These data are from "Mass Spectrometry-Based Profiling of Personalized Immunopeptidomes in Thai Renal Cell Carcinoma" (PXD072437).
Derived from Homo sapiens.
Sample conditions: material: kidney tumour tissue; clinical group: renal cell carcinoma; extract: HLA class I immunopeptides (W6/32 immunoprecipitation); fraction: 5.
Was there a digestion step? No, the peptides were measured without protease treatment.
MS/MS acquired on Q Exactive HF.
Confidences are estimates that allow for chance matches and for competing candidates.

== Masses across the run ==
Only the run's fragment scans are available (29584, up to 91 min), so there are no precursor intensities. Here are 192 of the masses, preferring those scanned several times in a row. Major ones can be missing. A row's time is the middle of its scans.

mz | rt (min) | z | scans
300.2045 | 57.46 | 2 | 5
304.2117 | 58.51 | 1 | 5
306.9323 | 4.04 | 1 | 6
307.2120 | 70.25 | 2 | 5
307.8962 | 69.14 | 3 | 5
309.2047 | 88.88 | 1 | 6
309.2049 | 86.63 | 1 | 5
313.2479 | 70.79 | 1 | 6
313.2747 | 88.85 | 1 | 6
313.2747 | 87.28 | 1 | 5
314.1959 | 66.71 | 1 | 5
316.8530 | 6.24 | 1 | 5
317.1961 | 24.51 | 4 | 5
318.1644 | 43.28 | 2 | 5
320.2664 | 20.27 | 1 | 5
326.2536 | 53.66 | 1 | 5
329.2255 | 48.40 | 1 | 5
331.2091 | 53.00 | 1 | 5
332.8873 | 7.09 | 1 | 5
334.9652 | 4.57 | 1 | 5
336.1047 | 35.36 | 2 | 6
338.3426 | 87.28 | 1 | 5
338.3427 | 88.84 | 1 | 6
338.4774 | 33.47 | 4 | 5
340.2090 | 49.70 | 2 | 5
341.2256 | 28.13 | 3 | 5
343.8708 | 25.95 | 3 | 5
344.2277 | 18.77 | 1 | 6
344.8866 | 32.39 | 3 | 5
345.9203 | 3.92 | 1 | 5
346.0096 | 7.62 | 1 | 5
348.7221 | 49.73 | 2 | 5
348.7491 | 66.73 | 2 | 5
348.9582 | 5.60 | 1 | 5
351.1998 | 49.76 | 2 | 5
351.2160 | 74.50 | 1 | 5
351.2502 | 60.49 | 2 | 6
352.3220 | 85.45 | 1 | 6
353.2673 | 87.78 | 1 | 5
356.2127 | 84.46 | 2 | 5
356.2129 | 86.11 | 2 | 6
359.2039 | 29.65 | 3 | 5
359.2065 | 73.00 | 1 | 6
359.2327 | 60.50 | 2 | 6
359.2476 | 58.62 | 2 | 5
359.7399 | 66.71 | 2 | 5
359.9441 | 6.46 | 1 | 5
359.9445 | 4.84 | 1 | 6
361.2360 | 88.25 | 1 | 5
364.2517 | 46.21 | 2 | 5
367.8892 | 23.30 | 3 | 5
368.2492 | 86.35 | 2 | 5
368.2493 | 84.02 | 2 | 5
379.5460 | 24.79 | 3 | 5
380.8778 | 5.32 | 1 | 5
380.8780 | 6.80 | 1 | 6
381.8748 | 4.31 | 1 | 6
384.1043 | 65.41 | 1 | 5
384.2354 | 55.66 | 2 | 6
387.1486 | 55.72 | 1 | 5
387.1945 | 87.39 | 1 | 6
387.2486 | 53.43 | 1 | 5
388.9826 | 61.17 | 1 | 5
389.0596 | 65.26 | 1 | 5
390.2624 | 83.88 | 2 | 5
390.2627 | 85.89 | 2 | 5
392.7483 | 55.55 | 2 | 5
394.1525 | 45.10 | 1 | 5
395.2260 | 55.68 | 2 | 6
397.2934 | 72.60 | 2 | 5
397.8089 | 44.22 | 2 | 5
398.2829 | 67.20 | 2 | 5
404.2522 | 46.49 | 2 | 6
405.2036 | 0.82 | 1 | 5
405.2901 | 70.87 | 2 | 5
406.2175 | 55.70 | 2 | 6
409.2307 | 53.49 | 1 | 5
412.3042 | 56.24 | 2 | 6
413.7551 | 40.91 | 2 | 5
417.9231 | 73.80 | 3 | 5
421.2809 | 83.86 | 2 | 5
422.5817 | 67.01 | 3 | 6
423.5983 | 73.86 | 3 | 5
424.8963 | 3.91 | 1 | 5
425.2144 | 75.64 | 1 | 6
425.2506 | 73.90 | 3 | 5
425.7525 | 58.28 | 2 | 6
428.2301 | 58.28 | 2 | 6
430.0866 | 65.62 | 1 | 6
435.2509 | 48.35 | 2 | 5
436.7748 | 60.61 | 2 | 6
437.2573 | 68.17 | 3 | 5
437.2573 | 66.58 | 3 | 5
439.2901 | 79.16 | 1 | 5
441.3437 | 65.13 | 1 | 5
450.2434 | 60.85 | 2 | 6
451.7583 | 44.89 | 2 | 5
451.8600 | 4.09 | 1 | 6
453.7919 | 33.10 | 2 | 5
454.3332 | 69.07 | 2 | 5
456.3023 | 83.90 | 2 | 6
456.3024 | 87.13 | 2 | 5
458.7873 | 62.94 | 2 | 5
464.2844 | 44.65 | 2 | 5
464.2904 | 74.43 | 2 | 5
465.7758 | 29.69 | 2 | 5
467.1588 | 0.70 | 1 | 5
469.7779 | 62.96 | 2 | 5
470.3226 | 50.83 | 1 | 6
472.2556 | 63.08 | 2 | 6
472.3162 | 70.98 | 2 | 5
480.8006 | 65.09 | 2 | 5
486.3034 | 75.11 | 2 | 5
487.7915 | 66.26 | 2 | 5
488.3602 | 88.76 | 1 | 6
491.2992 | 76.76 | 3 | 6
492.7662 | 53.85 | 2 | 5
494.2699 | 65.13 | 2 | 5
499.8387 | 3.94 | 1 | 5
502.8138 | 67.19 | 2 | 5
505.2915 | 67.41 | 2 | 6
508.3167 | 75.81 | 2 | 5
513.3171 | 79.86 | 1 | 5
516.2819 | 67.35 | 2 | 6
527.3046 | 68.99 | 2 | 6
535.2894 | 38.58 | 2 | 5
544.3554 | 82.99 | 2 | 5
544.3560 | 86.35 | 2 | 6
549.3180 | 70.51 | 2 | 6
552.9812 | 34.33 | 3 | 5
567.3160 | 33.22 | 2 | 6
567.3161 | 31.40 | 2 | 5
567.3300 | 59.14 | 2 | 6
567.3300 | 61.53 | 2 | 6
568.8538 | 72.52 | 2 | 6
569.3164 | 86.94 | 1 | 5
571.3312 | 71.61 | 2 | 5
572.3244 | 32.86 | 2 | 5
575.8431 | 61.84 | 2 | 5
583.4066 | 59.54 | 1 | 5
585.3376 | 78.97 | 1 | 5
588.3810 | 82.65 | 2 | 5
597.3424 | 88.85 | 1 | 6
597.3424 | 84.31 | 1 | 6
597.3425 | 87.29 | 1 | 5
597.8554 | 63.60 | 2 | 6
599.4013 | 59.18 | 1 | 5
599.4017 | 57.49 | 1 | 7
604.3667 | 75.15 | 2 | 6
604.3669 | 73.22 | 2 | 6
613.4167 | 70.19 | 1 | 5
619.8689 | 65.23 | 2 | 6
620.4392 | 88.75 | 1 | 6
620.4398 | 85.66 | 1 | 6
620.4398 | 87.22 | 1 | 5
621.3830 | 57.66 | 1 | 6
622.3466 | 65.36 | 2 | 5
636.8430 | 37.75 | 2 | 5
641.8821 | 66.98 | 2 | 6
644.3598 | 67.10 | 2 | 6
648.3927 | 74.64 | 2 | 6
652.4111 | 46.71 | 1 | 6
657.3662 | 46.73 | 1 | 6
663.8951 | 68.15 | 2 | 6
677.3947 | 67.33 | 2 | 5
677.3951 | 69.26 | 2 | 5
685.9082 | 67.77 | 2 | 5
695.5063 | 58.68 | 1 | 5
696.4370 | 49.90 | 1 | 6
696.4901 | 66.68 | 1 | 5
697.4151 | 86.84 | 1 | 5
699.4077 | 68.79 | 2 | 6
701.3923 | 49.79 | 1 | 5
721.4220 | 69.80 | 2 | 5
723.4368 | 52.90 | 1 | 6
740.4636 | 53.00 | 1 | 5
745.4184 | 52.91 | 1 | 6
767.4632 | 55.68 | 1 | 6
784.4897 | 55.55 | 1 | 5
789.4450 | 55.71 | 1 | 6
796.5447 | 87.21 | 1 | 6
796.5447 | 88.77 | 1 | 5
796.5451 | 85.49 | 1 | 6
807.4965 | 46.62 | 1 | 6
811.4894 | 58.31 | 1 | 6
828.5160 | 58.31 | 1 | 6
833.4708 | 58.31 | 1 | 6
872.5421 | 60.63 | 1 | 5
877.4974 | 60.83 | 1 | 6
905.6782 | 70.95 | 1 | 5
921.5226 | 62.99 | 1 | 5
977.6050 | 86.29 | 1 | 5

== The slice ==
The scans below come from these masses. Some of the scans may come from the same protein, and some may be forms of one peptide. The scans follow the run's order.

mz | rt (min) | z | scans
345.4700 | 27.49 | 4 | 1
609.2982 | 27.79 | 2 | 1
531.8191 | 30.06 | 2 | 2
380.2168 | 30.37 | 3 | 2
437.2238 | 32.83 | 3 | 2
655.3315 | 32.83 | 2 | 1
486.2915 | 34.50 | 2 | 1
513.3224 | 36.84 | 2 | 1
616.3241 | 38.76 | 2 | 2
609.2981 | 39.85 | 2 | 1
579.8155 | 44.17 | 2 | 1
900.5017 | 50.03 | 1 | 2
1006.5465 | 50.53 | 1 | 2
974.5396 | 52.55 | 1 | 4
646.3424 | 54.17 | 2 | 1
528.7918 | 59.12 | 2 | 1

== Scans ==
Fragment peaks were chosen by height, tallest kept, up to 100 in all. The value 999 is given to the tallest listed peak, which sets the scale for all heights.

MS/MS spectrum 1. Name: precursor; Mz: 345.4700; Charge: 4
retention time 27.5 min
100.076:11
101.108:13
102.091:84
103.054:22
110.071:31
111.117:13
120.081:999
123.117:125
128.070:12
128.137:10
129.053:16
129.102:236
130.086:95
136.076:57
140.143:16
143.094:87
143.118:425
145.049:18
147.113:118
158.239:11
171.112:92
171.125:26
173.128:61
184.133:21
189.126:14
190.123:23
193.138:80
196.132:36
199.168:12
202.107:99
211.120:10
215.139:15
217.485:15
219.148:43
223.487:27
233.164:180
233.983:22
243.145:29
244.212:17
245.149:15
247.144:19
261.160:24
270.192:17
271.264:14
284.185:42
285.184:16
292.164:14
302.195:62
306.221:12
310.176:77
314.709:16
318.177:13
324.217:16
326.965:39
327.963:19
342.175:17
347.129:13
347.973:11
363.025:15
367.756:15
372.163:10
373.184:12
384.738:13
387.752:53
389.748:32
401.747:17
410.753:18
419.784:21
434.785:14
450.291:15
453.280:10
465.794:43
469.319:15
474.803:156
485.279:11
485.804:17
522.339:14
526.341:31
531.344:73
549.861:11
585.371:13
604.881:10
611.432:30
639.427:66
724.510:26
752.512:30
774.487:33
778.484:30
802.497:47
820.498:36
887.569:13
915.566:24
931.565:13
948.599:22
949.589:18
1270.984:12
Ranked matches:
1. AVFLGLARKIYK: 0.99
From: Farnesyl pyrophosphate synthase (FDPS, P14324)
Peak assignments: Imm-K 101.11, Imm-F 120.08, y1-H2O 129.10, y1-NH3 130.09, Imm-Y 136.08, a2 143.12, y1 147.11, b2 171.11, int VF-CO 219.15, int FL-CO 233.16, int VF 247.14, int FL 261.16, y2-H2O 292.16, y2 310.18, b3 318.18, y6++ 389.75, y8++ 474.80, b10-H2O++ 526.34, y9++ 531.34, y10++ 604.88, y6 778.48, y8-NH3 931.57, y8 948.60

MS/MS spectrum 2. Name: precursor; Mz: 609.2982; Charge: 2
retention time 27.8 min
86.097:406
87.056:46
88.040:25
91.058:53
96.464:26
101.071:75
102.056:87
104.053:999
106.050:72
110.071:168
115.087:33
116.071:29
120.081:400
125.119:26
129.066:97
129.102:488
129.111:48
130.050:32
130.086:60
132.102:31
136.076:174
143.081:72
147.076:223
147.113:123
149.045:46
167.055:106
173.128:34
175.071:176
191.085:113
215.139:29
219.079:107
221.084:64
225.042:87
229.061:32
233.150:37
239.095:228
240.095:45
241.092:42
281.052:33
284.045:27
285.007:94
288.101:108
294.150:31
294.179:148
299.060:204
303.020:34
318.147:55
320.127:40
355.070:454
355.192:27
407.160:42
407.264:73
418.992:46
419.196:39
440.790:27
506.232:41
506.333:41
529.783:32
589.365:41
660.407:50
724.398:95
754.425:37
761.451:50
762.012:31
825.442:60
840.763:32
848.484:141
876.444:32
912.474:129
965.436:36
Ranked matches:
1. SSMSTAM(ox)VIFK: 0.99
From: Cubilin (CUBN, O60494)
Peak assignments: Imm-L/I 86.10, Imm-M 104.05, Imm-F 120.08, y1-H2O 129.10, y1-NH3 130.09, a2 147.08, y1 147.11, b2 175.07, int SM-CO 191.09, int SM 219.08, b3-H2O 288.10, y2 294.18, int AM(ox)V 318.15, int MST 320.13, int SMST 407.16, y3 407.26, int TAM(ox)V 419.20, y4 506.33, y5-CH4SO 589.37, y6-CH4SO 660.41, y6 724.40, y7-CH4SO 761.45, y7 825.44, y8-CH4SO 848.48, y8 912.47

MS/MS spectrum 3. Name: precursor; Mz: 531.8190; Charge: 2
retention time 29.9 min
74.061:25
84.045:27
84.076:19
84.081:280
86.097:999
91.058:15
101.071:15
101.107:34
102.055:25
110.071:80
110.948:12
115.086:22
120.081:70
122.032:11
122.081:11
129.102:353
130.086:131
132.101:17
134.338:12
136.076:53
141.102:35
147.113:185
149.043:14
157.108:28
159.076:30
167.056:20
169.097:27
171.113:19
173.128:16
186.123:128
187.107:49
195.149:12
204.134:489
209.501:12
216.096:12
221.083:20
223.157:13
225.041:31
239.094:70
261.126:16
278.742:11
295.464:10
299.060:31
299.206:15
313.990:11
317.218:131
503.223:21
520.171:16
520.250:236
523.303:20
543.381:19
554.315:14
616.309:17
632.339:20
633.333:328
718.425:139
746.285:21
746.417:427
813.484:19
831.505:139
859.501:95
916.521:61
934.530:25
Ranked matches:
1. RTFDLLIGK: 0.99
From: Arginase-2, mitochondrial (ARG2, P78540)
Peak assignments: Imm-T 74.06, Imm-K-NH3 84.08, Imm-L/I 86.10, Imm-K 101.11, Imm-F 120.08, y1-H2O 129.10, y1-NH3 130.09, y1 147.11, int IG 171.11, y2-H2O 186.12, y2-NH3 187.11, y2 204.13, y3-H2O 299.21, y3 317.22, b4-NH3 503.22, b4 520.25, precursor-NH3++ 523.30, y5 543.38, b5-NH3 616.31, b5 633.33, a6 718.43, b6 746.42, a7 831.51, b7 859.50, b8 916.52

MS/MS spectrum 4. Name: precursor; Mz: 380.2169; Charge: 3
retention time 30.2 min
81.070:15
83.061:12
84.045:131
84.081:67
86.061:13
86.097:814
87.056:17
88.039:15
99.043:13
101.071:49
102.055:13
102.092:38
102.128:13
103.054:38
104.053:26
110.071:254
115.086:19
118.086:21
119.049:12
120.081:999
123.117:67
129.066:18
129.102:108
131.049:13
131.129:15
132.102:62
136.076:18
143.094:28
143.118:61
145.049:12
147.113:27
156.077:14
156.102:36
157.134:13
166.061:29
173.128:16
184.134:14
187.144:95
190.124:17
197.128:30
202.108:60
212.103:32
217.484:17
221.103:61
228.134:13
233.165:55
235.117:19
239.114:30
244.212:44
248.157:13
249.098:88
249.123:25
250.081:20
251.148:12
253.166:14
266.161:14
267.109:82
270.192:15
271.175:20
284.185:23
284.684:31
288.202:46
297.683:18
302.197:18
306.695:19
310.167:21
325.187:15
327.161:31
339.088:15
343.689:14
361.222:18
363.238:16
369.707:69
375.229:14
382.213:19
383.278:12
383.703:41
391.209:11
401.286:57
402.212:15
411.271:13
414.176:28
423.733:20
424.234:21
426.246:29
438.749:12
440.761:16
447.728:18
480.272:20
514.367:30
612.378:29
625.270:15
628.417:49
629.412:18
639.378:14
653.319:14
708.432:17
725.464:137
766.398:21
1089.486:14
Ranked matches:
1. FEHPNIIRL: 0.99
From: Ephrin type-B receptor 4 (EPHB4, P54760)
Peak assignments: Imm-E-H2O 84.05, Imm-L/I 86.10, Imm-N 87.06, Imm-E 102.06, Imm-H 110.07, Imm-F 120.08, y1 132.10, int PN 212.10, int NI 228.13, int HP 235.12, int EH-CO 239.11, int EH-H2O 249.10, a2 249.12, int EH 267.11, y2-H2O 270.19, y2-NH3 271.18, y2 288.20, int PNI 325.19, y6++ 363.24, y3-H2O 383.28, y3 401.29, b3 414.18, y4 514.37, b5 625.27, y5 628.42, y6-NH3 708.43, y6 725.46

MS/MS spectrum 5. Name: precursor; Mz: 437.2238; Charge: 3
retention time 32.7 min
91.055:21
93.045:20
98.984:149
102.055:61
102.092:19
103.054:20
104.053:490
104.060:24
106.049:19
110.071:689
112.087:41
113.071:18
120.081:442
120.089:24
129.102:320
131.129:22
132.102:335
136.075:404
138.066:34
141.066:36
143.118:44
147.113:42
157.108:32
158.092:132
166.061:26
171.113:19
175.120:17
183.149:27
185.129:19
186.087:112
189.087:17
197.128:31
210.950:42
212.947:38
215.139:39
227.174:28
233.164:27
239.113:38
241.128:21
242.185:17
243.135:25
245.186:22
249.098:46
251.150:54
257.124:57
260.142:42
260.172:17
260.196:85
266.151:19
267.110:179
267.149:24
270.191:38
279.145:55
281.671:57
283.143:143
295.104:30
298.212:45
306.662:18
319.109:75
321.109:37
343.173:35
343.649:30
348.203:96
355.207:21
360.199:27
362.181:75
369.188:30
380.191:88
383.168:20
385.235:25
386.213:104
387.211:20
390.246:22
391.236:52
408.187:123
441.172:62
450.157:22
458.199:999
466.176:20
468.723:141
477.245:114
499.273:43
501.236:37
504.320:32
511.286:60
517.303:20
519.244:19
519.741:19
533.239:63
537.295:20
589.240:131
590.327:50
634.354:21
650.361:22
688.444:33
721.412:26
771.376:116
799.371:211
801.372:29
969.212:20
Ranked matches:
1. REGDMPIHELL: 0.99
From: Mesoderm induction early response protein 1 (MIER1, Q8N108)
Peak assignments: Imm-E 102.06, Imm-M 104.05, Imm-H 110.07, Imm-R-NH3 112.09, y1 132.10, int EL-CO 215.14, y2-H2O 227.17, int HE-CO 239.11, int EL 243.14, y2 245.19, int HE-H2O 249.10, int IH 251.15, int HE 267.11, b3 343.17, b6++ 343.65, int PIH 348.20, int IHE-H2O 362.18, int IHE 380.19, b4-NH3 441.17, b4 458.20, b8++ 468.72, int PIHE 477.25, y4 511.29, b9++ 533.24, b5 589.24, int PIHEL 590.33, y6 721.41, a7 771.38, b7 799.37

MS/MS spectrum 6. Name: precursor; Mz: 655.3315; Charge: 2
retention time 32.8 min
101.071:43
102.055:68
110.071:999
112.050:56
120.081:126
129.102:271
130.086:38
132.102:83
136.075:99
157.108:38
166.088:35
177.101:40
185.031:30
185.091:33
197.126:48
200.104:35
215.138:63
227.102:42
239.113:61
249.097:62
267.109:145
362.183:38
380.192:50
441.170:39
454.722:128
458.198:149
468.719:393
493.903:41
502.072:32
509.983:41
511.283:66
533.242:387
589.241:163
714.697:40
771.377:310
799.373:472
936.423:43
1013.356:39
The same neutral mass as scan 5, in a different charge state and at about the same time. The peaks in common include that scan's b4, b5, b7, b8++, b9++, y1 and y4.
Ranked matches:
1. REGDMPIHELL: 0.99
From: Mesoderm induction early response protein 1 (MIER1, Q8N108)
Peak assignments: Imm-E 102.06, Imm-H 110.07, y1 132.10, int HE-CO 239.11, int HE-H2O 249.10, int HE 267.11, int IHE-H2O 362.18, int IHE 380.19, b4-NH3 441.17, b4 458.20, b8++ 468.72, y4 511.28, b9++ 533.24, b5 589.24, a7 771.38, b7 799.37, b8 936.42

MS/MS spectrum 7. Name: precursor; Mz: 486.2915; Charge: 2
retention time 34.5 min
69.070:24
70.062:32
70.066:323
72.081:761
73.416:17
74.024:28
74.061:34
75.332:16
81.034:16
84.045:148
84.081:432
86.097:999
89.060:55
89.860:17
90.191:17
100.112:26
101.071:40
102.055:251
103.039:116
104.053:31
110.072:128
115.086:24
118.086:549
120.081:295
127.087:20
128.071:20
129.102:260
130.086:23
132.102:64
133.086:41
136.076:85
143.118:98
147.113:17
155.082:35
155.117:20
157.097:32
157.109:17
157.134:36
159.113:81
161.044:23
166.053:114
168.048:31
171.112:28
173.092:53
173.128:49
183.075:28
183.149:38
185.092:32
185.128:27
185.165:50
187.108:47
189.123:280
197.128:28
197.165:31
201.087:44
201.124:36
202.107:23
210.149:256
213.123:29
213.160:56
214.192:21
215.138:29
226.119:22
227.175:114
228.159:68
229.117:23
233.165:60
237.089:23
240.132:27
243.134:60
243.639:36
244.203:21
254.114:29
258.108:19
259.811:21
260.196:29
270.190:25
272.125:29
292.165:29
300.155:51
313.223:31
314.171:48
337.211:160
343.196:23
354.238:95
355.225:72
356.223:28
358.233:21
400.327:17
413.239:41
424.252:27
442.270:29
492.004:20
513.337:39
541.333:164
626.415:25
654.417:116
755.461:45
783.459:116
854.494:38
Ranked matches:
1. KLAEVLEAV: 0.99
From: Ubiquitin conjugation factor E4 A (UBE4A, Q14139)
Peak assignments: Imm-V 72.08, Imm-E-H2O 84.05, Imm-K-NH3 84.08, Imm-L/I 86.10, Imm-E 102.06, y1 118.09, y2-H2O 171.11, y2 189.12, b4-NH3++ 213.12, a2 214.19, y3-H2O 300.16, b3 313.22, int LAE 314.17, y4-H2O 413.24, b4-H2O 424.25, b4 442.27, a5 513.34, b5 541.33, b6 654.42, a7 755.46, b7 783.46, b8 854.49

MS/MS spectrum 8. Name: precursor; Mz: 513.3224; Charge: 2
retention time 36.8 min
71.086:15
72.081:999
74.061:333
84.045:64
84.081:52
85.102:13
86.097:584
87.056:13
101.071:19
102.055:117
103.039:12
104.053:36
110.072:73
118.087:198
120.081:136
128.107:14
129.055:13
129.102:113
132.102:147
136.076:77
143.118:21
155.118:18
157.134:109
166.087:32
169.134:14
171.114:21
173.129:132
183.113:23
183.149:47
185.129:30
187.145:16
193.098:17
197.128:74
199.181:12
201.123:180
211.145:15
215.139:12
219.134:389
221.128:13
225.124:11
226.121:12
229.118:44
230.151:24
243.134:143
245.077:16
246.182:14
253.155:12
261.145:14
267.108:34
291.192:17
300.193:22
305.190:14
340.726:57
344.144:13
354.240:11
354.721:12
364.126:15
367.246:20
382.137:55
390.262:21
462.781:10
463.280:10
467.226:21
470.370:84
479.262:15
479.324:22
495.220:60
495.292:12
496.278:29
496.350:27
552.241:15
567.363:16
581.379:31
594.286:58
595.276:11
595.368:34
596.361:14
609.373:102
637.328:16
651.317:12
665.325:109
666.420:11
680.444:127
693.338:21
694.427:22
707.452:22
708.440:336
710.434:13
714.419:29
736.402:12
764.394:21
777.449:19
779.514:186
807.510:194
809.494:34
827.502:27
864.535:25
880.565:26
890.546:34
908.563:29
Ranked matches:
1. LPRELVVTV: 0.99
From: Carboxypeptidase D (CPD, O75976)
Peak assignments: Imm-V 72.08, Imm-T 74.06, Imm-E-H2O 84.05, Imm-L/I 86.10, Imm-E 102.06, y1 118.09, a2 183.15, y2-H2O 201.12, b2 211.15, int EL-CO 215.14, y2 219.13, int EL-H2O 225.12, int EL 243.13, y3-H2O 300.19, b5++ 305.19, b6++ 354.72, b3 367.25, b4-NH3 479.26, a5 581.38, b5 609.37, a6 680.44, int PRELVV 694.43, b6 708.44, a7 779.51, b7 807.51, a8 880.57, b8-H2O 890.55, b8 908.56

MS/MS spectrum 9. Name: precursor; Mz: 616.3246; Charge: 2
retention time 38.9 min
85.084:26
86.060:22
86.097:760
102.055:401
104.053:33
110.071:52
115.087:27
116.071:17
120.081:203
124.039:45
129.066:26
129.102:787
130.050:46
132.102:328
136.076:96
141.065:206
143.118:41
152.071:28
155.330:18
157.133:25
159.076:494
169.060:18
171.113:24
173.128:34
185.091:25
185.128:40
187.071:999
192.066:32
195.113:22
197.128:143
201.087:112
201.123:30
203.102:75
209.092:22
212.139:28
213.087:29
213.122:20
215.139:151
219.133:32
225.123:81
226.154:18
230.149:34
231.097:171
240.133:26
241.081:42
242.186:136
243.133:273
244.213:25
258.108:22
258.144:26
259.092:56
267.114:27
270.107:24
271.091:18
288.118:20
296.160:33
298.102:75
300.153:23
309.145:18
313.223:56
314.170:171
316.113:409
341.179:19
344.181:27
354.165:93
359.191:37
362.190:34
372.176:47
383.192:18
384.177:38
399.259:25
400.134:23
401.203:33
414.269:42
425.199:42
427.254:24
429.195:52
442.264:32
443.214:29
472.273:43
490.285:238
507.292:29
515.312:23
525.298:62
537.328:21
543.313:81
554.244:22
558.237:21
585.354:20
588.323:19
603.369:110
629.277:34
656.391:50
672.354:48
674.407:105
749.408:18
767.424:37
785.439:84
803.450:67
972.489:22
Ranked matches:
1. GEELEALKTEL: 0.99
From: Myosin-9 (MYH9, P35579) (or a close relative)
Peak assignments: Imm-L/I 86.10, Imm-E 102.06, y1 132.10, int AL-CO 157.13, a2 159.08, b2-H2O 169.06, int AL 185.13, b2 187.07, int EA 201.09, int TE-CO 203.10, int KT-H2O 212.14, int TE-H2O 213.09, int KT 230.15, int TE 231.10, int EE-H2O 241.08, int LK 242.19, y2-H2O 243.13, int EE 259.09, a3 288.12, int LEA-H2O 296.16, b3-H2O 298.10, int ALK 313.22, int LEA 314.17, b3 316.11, int KTE-H2O 341.18, y3-H2O 344.18, int EEL-H2O 354.17, int KTE 359.19, y3 362.19, int EEL 372.18, a4 401.20, int ALKT 414.27, int LEAL 427.25, b4 429.20, int EALK 442.26, int ELEA 443.21, y4-H2O 472.27, y4 490.29, b5 558.24, y5-H2O 585.35, y5 603.37, b6 629.28, y6-H2O 656.39, y6 674.41, y7-H2O 785.44, y7 803.45

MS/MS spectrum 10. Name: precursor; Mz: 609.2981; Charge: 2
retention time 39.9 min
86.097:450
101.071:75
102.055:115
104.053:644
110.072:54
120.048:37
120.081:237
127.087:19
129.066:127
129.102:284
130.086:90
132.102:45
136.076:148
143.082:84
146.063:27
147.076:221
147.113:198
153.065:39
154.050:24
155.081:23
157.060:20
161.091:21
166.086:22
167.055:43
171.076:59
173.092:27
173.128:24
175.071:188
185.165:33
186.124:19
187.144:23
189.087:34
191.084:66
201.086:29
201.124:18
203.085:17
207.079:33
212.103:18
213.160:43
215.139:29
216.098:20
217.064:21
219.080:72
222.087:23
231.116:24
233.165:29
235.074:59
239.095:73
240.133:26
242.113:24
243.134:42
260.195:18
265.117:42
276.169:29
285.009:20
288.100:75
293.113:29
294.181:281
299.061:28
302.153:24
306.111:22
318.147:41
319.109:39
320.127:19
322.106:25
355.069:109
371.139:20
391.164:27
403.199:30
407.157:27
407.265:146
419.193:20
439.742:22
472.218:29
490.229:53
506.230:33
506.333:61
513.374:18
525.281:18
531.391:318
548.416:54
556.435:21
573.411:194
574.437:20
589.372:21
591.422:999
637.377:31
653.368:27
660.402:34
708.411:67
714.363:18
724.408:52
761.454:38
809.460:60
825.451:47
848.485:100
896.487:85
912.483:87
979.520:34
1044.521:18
The same precursor as scan 2, but 12 min later. Recurring here: scan 2's b2, y1, y2, y3, y4, y6, y7 and y8.
Ranked matches:
1. SSMSTAM(ox)VIFK: 0.98
From: Cubilin (CUBN, O60494)
Peak assignments: Imm-L/I 86.10, Imm-M 104.05, Imm-F 120.08, y1-H2O 129.10, y1-NH3 130.09, a2 147.08, y1 147.11, b2-H2O 157.06, b2 175.07, y2-H2O 276.17, b3-H2O 288.10, y2 294.18, b3 306.11, int AM(ox)V 318.15, int MST 320.13, int MSTA 391.16, int SMST 407.16, y3 407.27, int TAM(ox)V 419.19, y4 506.33, y5-CH4SO 589.37, y5 653.37, y6 724.41, y7-CH4SO 761.45, y7 825.45, y8-CH4SO 848.49, y8 912.48

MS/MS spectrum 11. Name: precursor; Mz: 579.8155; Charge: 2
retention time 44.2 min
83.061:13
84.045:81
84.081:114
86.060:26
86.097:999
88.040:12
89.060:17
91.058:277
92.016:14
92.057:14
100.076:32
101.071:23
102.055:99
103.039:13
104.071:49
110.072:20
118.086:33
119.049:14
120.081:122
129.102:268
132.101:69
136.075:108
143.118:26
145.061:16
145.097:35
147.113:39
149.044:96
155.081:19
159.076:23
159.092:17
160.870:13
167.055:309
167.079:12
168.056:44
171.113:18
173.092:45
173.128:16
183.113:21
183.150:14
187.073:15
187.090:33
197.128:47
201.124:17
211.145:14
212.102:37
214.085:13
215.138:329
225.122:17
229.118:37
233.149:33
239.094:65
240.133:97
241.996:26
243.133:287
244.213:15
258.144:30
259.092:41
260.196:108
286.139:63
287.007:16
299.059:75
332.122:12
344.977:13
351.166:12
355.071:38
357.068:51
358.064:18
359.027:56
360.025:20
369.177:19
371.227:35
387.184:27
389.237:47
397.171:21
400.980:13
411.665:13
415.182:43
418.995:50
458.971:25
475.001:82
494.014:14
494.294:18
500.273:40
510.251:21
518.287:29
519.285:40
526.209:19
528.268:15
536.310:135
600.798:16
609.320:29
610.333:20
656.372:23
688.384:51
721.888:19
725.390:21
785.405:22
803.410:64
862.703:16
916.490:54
Ranked matches:
1. LEIDGLEEKL: 0.99
From: Coiled-coil domain-containing protein 167 (CCDC167, Q9P0B6)
Peak assignments: Imm-E-H2O 84.05, Imm-K-NH3 84.08, Imm-L/I 86.10, Imm-D 88.04, Imm-E 102.06, y1 132.10, a2 215.14, b2-H2O 225.12, b2 243.13, y2 260.20, int IDG 286.14, int EEK-H2O 369.18, y3-H2O 371.23, int EEK 387.18, y3 389.24, int EIDG 415.18, y4-H2O 500.27, b5-H2O 510.25, b5 528.27, y6 688.38, y7-H2O 785.41, y7 803.41, y8 916.49

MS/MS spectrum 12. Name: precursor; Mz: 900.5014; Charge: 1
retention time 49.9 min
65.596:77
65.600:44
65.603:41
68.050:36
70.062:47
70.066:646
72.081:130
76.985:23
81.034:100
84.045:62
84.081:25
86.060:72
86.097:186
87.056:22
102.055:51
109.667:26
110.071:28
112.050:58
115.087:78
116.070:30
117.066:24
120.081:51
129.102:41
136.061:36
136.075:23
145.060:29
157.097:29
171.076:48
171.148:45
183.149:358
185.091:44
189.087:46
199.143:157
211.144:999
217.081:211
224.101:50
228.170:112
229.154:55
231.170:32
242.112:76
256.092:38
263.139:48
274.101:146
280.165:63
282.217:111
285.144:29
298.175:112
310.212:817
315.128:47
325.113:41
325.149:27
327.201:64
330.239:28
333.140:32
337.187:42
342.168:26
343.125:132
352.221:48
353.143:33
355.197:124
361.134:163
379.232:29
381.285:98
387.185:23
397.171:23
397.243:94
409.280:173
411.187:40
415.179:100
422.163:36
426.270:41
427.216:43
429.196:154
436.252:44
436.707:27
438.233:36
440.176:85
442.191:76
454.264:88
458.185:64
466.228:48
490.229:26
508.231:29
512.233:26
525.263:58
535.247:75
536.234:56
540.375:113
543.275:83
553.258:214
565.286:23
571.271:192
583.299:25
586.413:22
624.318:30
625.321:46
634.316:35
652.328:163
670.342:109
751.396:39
Ranked matches:
1. SEGSPLVVL: 0.99
From: Hepatocyte growth factor receptor (MET, P08581)
Peak assignments: Imm-P 70.07, Imm-V 72.08, Imm-E-H2O 84.05, Imm-L/I 86.10, Imm-E 102.06, a2 189.09, b2 217.08, int GSP-H2O 224.10, y2 231.17, int GSP 242.11, b3 274.10, int SPL-H2O 280.17, int SPL 298.18, int PLV 310.21, y3 330.24, a4 333.14, b4-H2O 343.13, int GSPL 355.20, b4 361.13, int SPLV 397.24, int PLVV 409.28, b5-H2O 440.18, b5 458.19, y5 540.38, a6 543.28, b6-H2O 553.26, b6 571.27, b7-H2O 652.33, b7 670.34, b8-H2O 751.40

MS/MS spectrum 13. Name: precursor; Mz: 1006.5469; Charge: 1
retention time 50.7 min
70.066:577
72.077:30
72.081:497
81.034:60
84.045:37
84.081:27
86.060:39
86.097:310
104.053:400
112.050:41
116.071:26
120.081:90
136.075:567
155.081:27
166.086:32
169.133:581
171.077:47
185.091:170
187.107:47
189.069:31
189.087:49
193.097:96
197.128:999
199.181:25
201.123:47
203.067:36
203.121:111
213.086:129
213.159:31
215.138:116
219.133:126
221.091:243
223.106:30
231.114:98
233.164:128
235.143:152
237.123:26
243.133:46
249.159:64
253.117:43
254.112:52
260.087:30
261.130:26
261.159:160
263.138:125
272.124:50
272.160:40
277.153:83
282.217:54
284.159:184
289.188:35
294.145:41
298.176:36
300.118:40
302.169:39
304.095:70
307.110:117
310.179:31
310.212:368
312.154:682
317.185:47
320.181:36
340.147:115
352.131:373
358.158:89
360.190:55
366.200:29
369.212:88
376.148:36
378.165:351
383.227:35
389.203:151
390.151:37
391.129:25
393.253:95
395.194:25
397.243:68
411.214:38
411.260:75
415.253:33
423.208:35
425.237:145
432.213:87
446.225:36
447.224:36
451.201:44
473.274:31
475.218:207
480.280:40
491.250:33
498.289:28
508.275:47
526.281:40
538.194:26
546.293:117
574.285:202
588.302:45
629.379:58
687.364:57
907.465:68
Ranked matches:
1. YVDPVITSI: 0.99
From: Hepatocyte growth factor receptor (MET, P08581)
Peak assignments: Imm-P 70.07, Imm-V 72.08, Imm-L/I 86.10, Imm-Y 136.08, y2-H2O 201.12, y2 219.13, a2 235.14, b2 263.14, y3-H2O 302.17, int PVI 310.21, int VDP 312.15, y3 320.18, b3 378.17, int PVIT 411.26, y4-H2O 415.25, int DPVI 425.24, a4 447.22, b4 475.22, int PVITS 498.29, a5 546.29, b5 574.29, y6 629.38, b6 687.36

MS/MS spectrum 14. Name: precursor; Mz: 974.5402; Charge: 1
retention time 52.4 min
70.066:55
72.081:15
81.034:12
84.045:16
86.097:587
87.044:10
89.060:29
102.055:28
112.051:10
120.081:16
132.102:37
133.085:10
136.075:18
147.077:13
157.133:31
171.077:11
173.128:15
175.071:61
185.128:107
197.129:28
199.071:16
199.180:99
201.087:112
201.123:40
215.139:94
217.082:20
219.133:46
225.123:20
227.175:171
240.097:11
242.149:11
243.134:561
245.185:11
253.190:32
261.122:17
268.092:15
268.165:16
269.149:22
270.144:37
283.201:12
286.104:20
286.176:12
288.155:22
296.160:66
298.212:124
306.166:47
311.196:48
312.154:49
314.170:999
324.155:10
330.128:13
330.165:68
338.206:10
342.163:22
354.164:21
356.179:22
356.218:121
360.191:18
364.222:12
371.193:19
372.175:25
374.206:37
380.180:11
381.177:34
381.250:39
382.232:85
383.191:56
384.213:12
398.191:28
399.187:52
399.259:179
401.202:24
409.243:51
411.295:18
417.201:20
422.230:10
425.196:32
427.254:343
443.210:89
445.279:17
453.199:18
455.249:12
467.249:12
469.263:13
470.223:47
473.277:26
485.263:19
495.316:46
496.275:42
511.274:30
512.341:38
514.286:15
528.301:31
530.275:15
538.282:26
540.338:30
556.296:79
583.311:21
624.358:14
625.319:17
Ranked matches:
1. IEALLESSL: 0.99
From: G1/S-specific cyclin-D1 (CCND1, P24385)
Peak assignments: Imm-E-H2O 84.05, Imm-L/I 86.10, Imm-E 102.06, y1 132.10, int SS-CO 147.08, int AL-CO 157.13, int SS 175.07, int AL 185.13, int ES-H2O 199.07, int LL-CO 199.18, int EA 201.09, y2-H2O 201.12, a2 215.14, int ES 217.08, y2 219.13, int LL 227.18, b2 243.13, a3 286.18, y3-H2O 288.16, int ALL 298.21, y3 306.17, int LES-H2O 312.15, b3 314.17, int LES 330.17, int LLE-H2O 338.21, int LLE 356.22, a4 399.26, b4-H2O 409.24, y4-H2O 417.20, b4 427.25, a5 512.34, b5 540.34

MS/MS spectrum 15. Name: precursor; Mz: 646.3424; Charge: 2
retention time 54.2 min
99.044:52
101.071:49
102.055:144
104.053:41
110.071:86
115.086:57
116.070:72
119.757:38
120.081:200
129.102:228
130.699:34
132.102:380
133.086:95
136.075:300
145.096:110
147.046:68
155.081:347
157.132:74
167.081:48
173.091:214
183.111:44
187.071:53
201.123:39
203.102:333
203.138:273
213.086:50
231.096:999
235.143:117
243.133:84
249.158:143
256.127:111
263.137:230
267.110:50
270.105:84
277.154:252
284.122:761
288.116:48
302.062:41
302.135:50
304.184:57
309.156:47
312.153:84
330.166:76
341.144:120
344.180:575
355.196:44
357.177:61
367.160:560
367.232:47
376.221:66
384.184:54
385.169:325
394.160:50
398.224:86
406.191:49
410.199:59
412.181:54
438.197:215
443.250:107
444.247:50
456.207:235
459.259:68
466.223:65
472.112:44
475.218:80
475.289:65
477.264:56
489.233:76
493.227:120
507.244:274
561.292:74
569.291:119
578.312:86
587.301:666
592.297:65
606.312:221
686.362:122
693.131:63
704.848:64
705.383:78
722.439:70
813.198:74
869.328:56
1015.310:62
Ranked matches:
1. TEIYVVPGETAL: 0.99
From: Cytochrome c oxidase assembly protein COX11, mitochondrial (COX11, Q9Y6N1)
Peak assignments: Imm-E 102.06, y1 132.10, Imm-Y 136.08, a2 203.10, y2 203.14, b2-H2O 213.09, b2 231.10, int GET-H2O 270.11, int PGE 284.12, int GET 288.12, int ETA 302.14, y3 304.18, b3 344.18, int IYV 376.22, int PGET 385.17, int PGETA 456.21, int YVVP 459.26, int IYVV 475.29, b4-H2O 489.23, b4 507.24, y6-H2O 569.29, y6 587.30, b5 606.31, y7 686.36, b6 705.38

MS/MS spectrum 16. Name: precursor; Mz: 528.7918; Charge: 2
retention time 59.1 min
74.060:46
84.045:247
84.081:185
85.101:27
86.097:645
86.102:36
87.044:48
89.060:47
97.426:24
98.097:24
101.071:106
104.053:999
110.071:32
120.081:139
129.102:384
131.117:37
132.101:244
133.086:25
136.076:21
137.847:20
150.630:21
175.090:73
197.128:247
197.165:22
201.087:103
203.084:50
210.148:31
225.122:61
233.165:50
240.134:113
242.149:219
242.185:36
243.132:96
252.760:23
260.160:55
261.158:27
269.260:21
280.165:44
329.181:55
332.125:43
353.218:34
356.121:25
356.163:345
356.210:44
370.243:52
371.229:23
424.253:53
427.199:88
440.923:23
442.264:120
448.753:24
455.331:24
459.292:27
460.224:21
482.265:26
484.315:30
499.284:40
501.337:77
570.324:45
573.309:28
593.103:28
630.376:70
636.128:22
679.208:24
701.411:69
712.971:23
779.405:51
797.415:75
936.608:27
Ranked matches:
1. (pyro)-QLMAEKLQL: 0.99
From: Myosin-9 (MYH9, P35579)
Peak assignments: a1 84.05, Imm-K-NH3 84.08, Imm-L/I 86.10, Imm-Q 101.07, Imm-M 104.05, y1 132.10, int MA-CO 175.09, a2 197.13, int AE 201.09, int MA 203.08, b2 225.12, y2-H2O 242.15, int KL 242.19, y2-NH3 243.13, y2 260.16, int AEK 329.18, int MAE 332.13, int EKL-H2O 353.22, b3 356.16, y3-NH3 356.21, int KLQ 370.24, int EKL 371.23, b4 427.20, int AEKL 442.26, y4-NH3 484.32, int EKLQ 499.28, y4 501.34, y5 630.38, y6 701.41, b7-H2O 779.41, b7 797.42

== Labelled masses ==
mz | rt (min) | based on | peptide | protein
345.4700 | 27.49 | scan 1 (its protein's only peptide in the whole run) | AVFLGLARKIYK | FDPS (rests on one peptide)
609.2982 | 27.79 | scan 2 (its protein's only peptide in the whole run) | SSMSTAM(ox)VIFK | CUBN (rests on one peptide)
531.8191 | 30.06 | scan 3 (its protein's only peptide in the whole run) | RTFDLLIGK | ARG2 (rests on one peptide)
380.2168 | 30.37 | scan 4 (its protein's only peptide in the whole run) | FEHPNIIRL | EPHB4 (rests on one peptide)
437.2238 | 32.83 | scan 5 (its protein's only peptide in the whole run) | REGDMPIHELL | MIER1 (rests on one peptide)
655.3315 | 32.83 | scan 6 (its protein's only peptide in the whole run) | REGDMPIHELL | MIER1 (rests on one peptide)
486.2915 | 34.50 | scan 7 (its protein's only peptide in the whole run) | KLAEVLEAV | UBE4A (rests on one peptide)
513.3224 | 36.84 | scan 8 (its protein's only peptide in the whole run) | LPRELVVTV | CPD (rests on one peptide)
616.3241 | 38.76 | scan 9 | GEELEALKTEL | MYH9 (or a close relative)
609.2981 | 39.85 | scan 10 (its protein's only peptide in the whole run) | SSMSTAM(ox)VIFK | CUBN (rests on one peptide)
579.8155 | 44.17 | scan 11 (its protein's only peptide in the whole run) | LEIDGLEEKL | CCDC167 (rests on one peptide)
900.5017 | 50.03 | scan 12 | SEGSPLVVL | MET
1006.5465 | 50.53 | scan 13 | YVDPVITSI | MET
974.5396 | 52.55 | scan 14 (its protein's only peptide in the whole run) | IEALLESSL | CCND1 (rests on one peptide)
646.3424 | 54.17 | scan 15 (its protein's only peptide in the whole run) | TEIYVVPGETAL | COX11 (rests on one peptide)
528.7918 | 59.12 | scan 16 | (pyro)-QLMAEKLQL | MYH9

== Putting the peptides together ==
- Scans 9 and 16: 2 peptides of Myosin-9 (MYH9, P35579). These scans cover residues 877-885 and 1138-1148 of its 1960 residues. 1 of the peptides could also come from a close relative.
- Scans 12 and 13: 2 peptides of Hepatocyte growth factor receptor (MET, P08581). These scans cover residues 654-662 and 1149-1157 of its 1390 residues.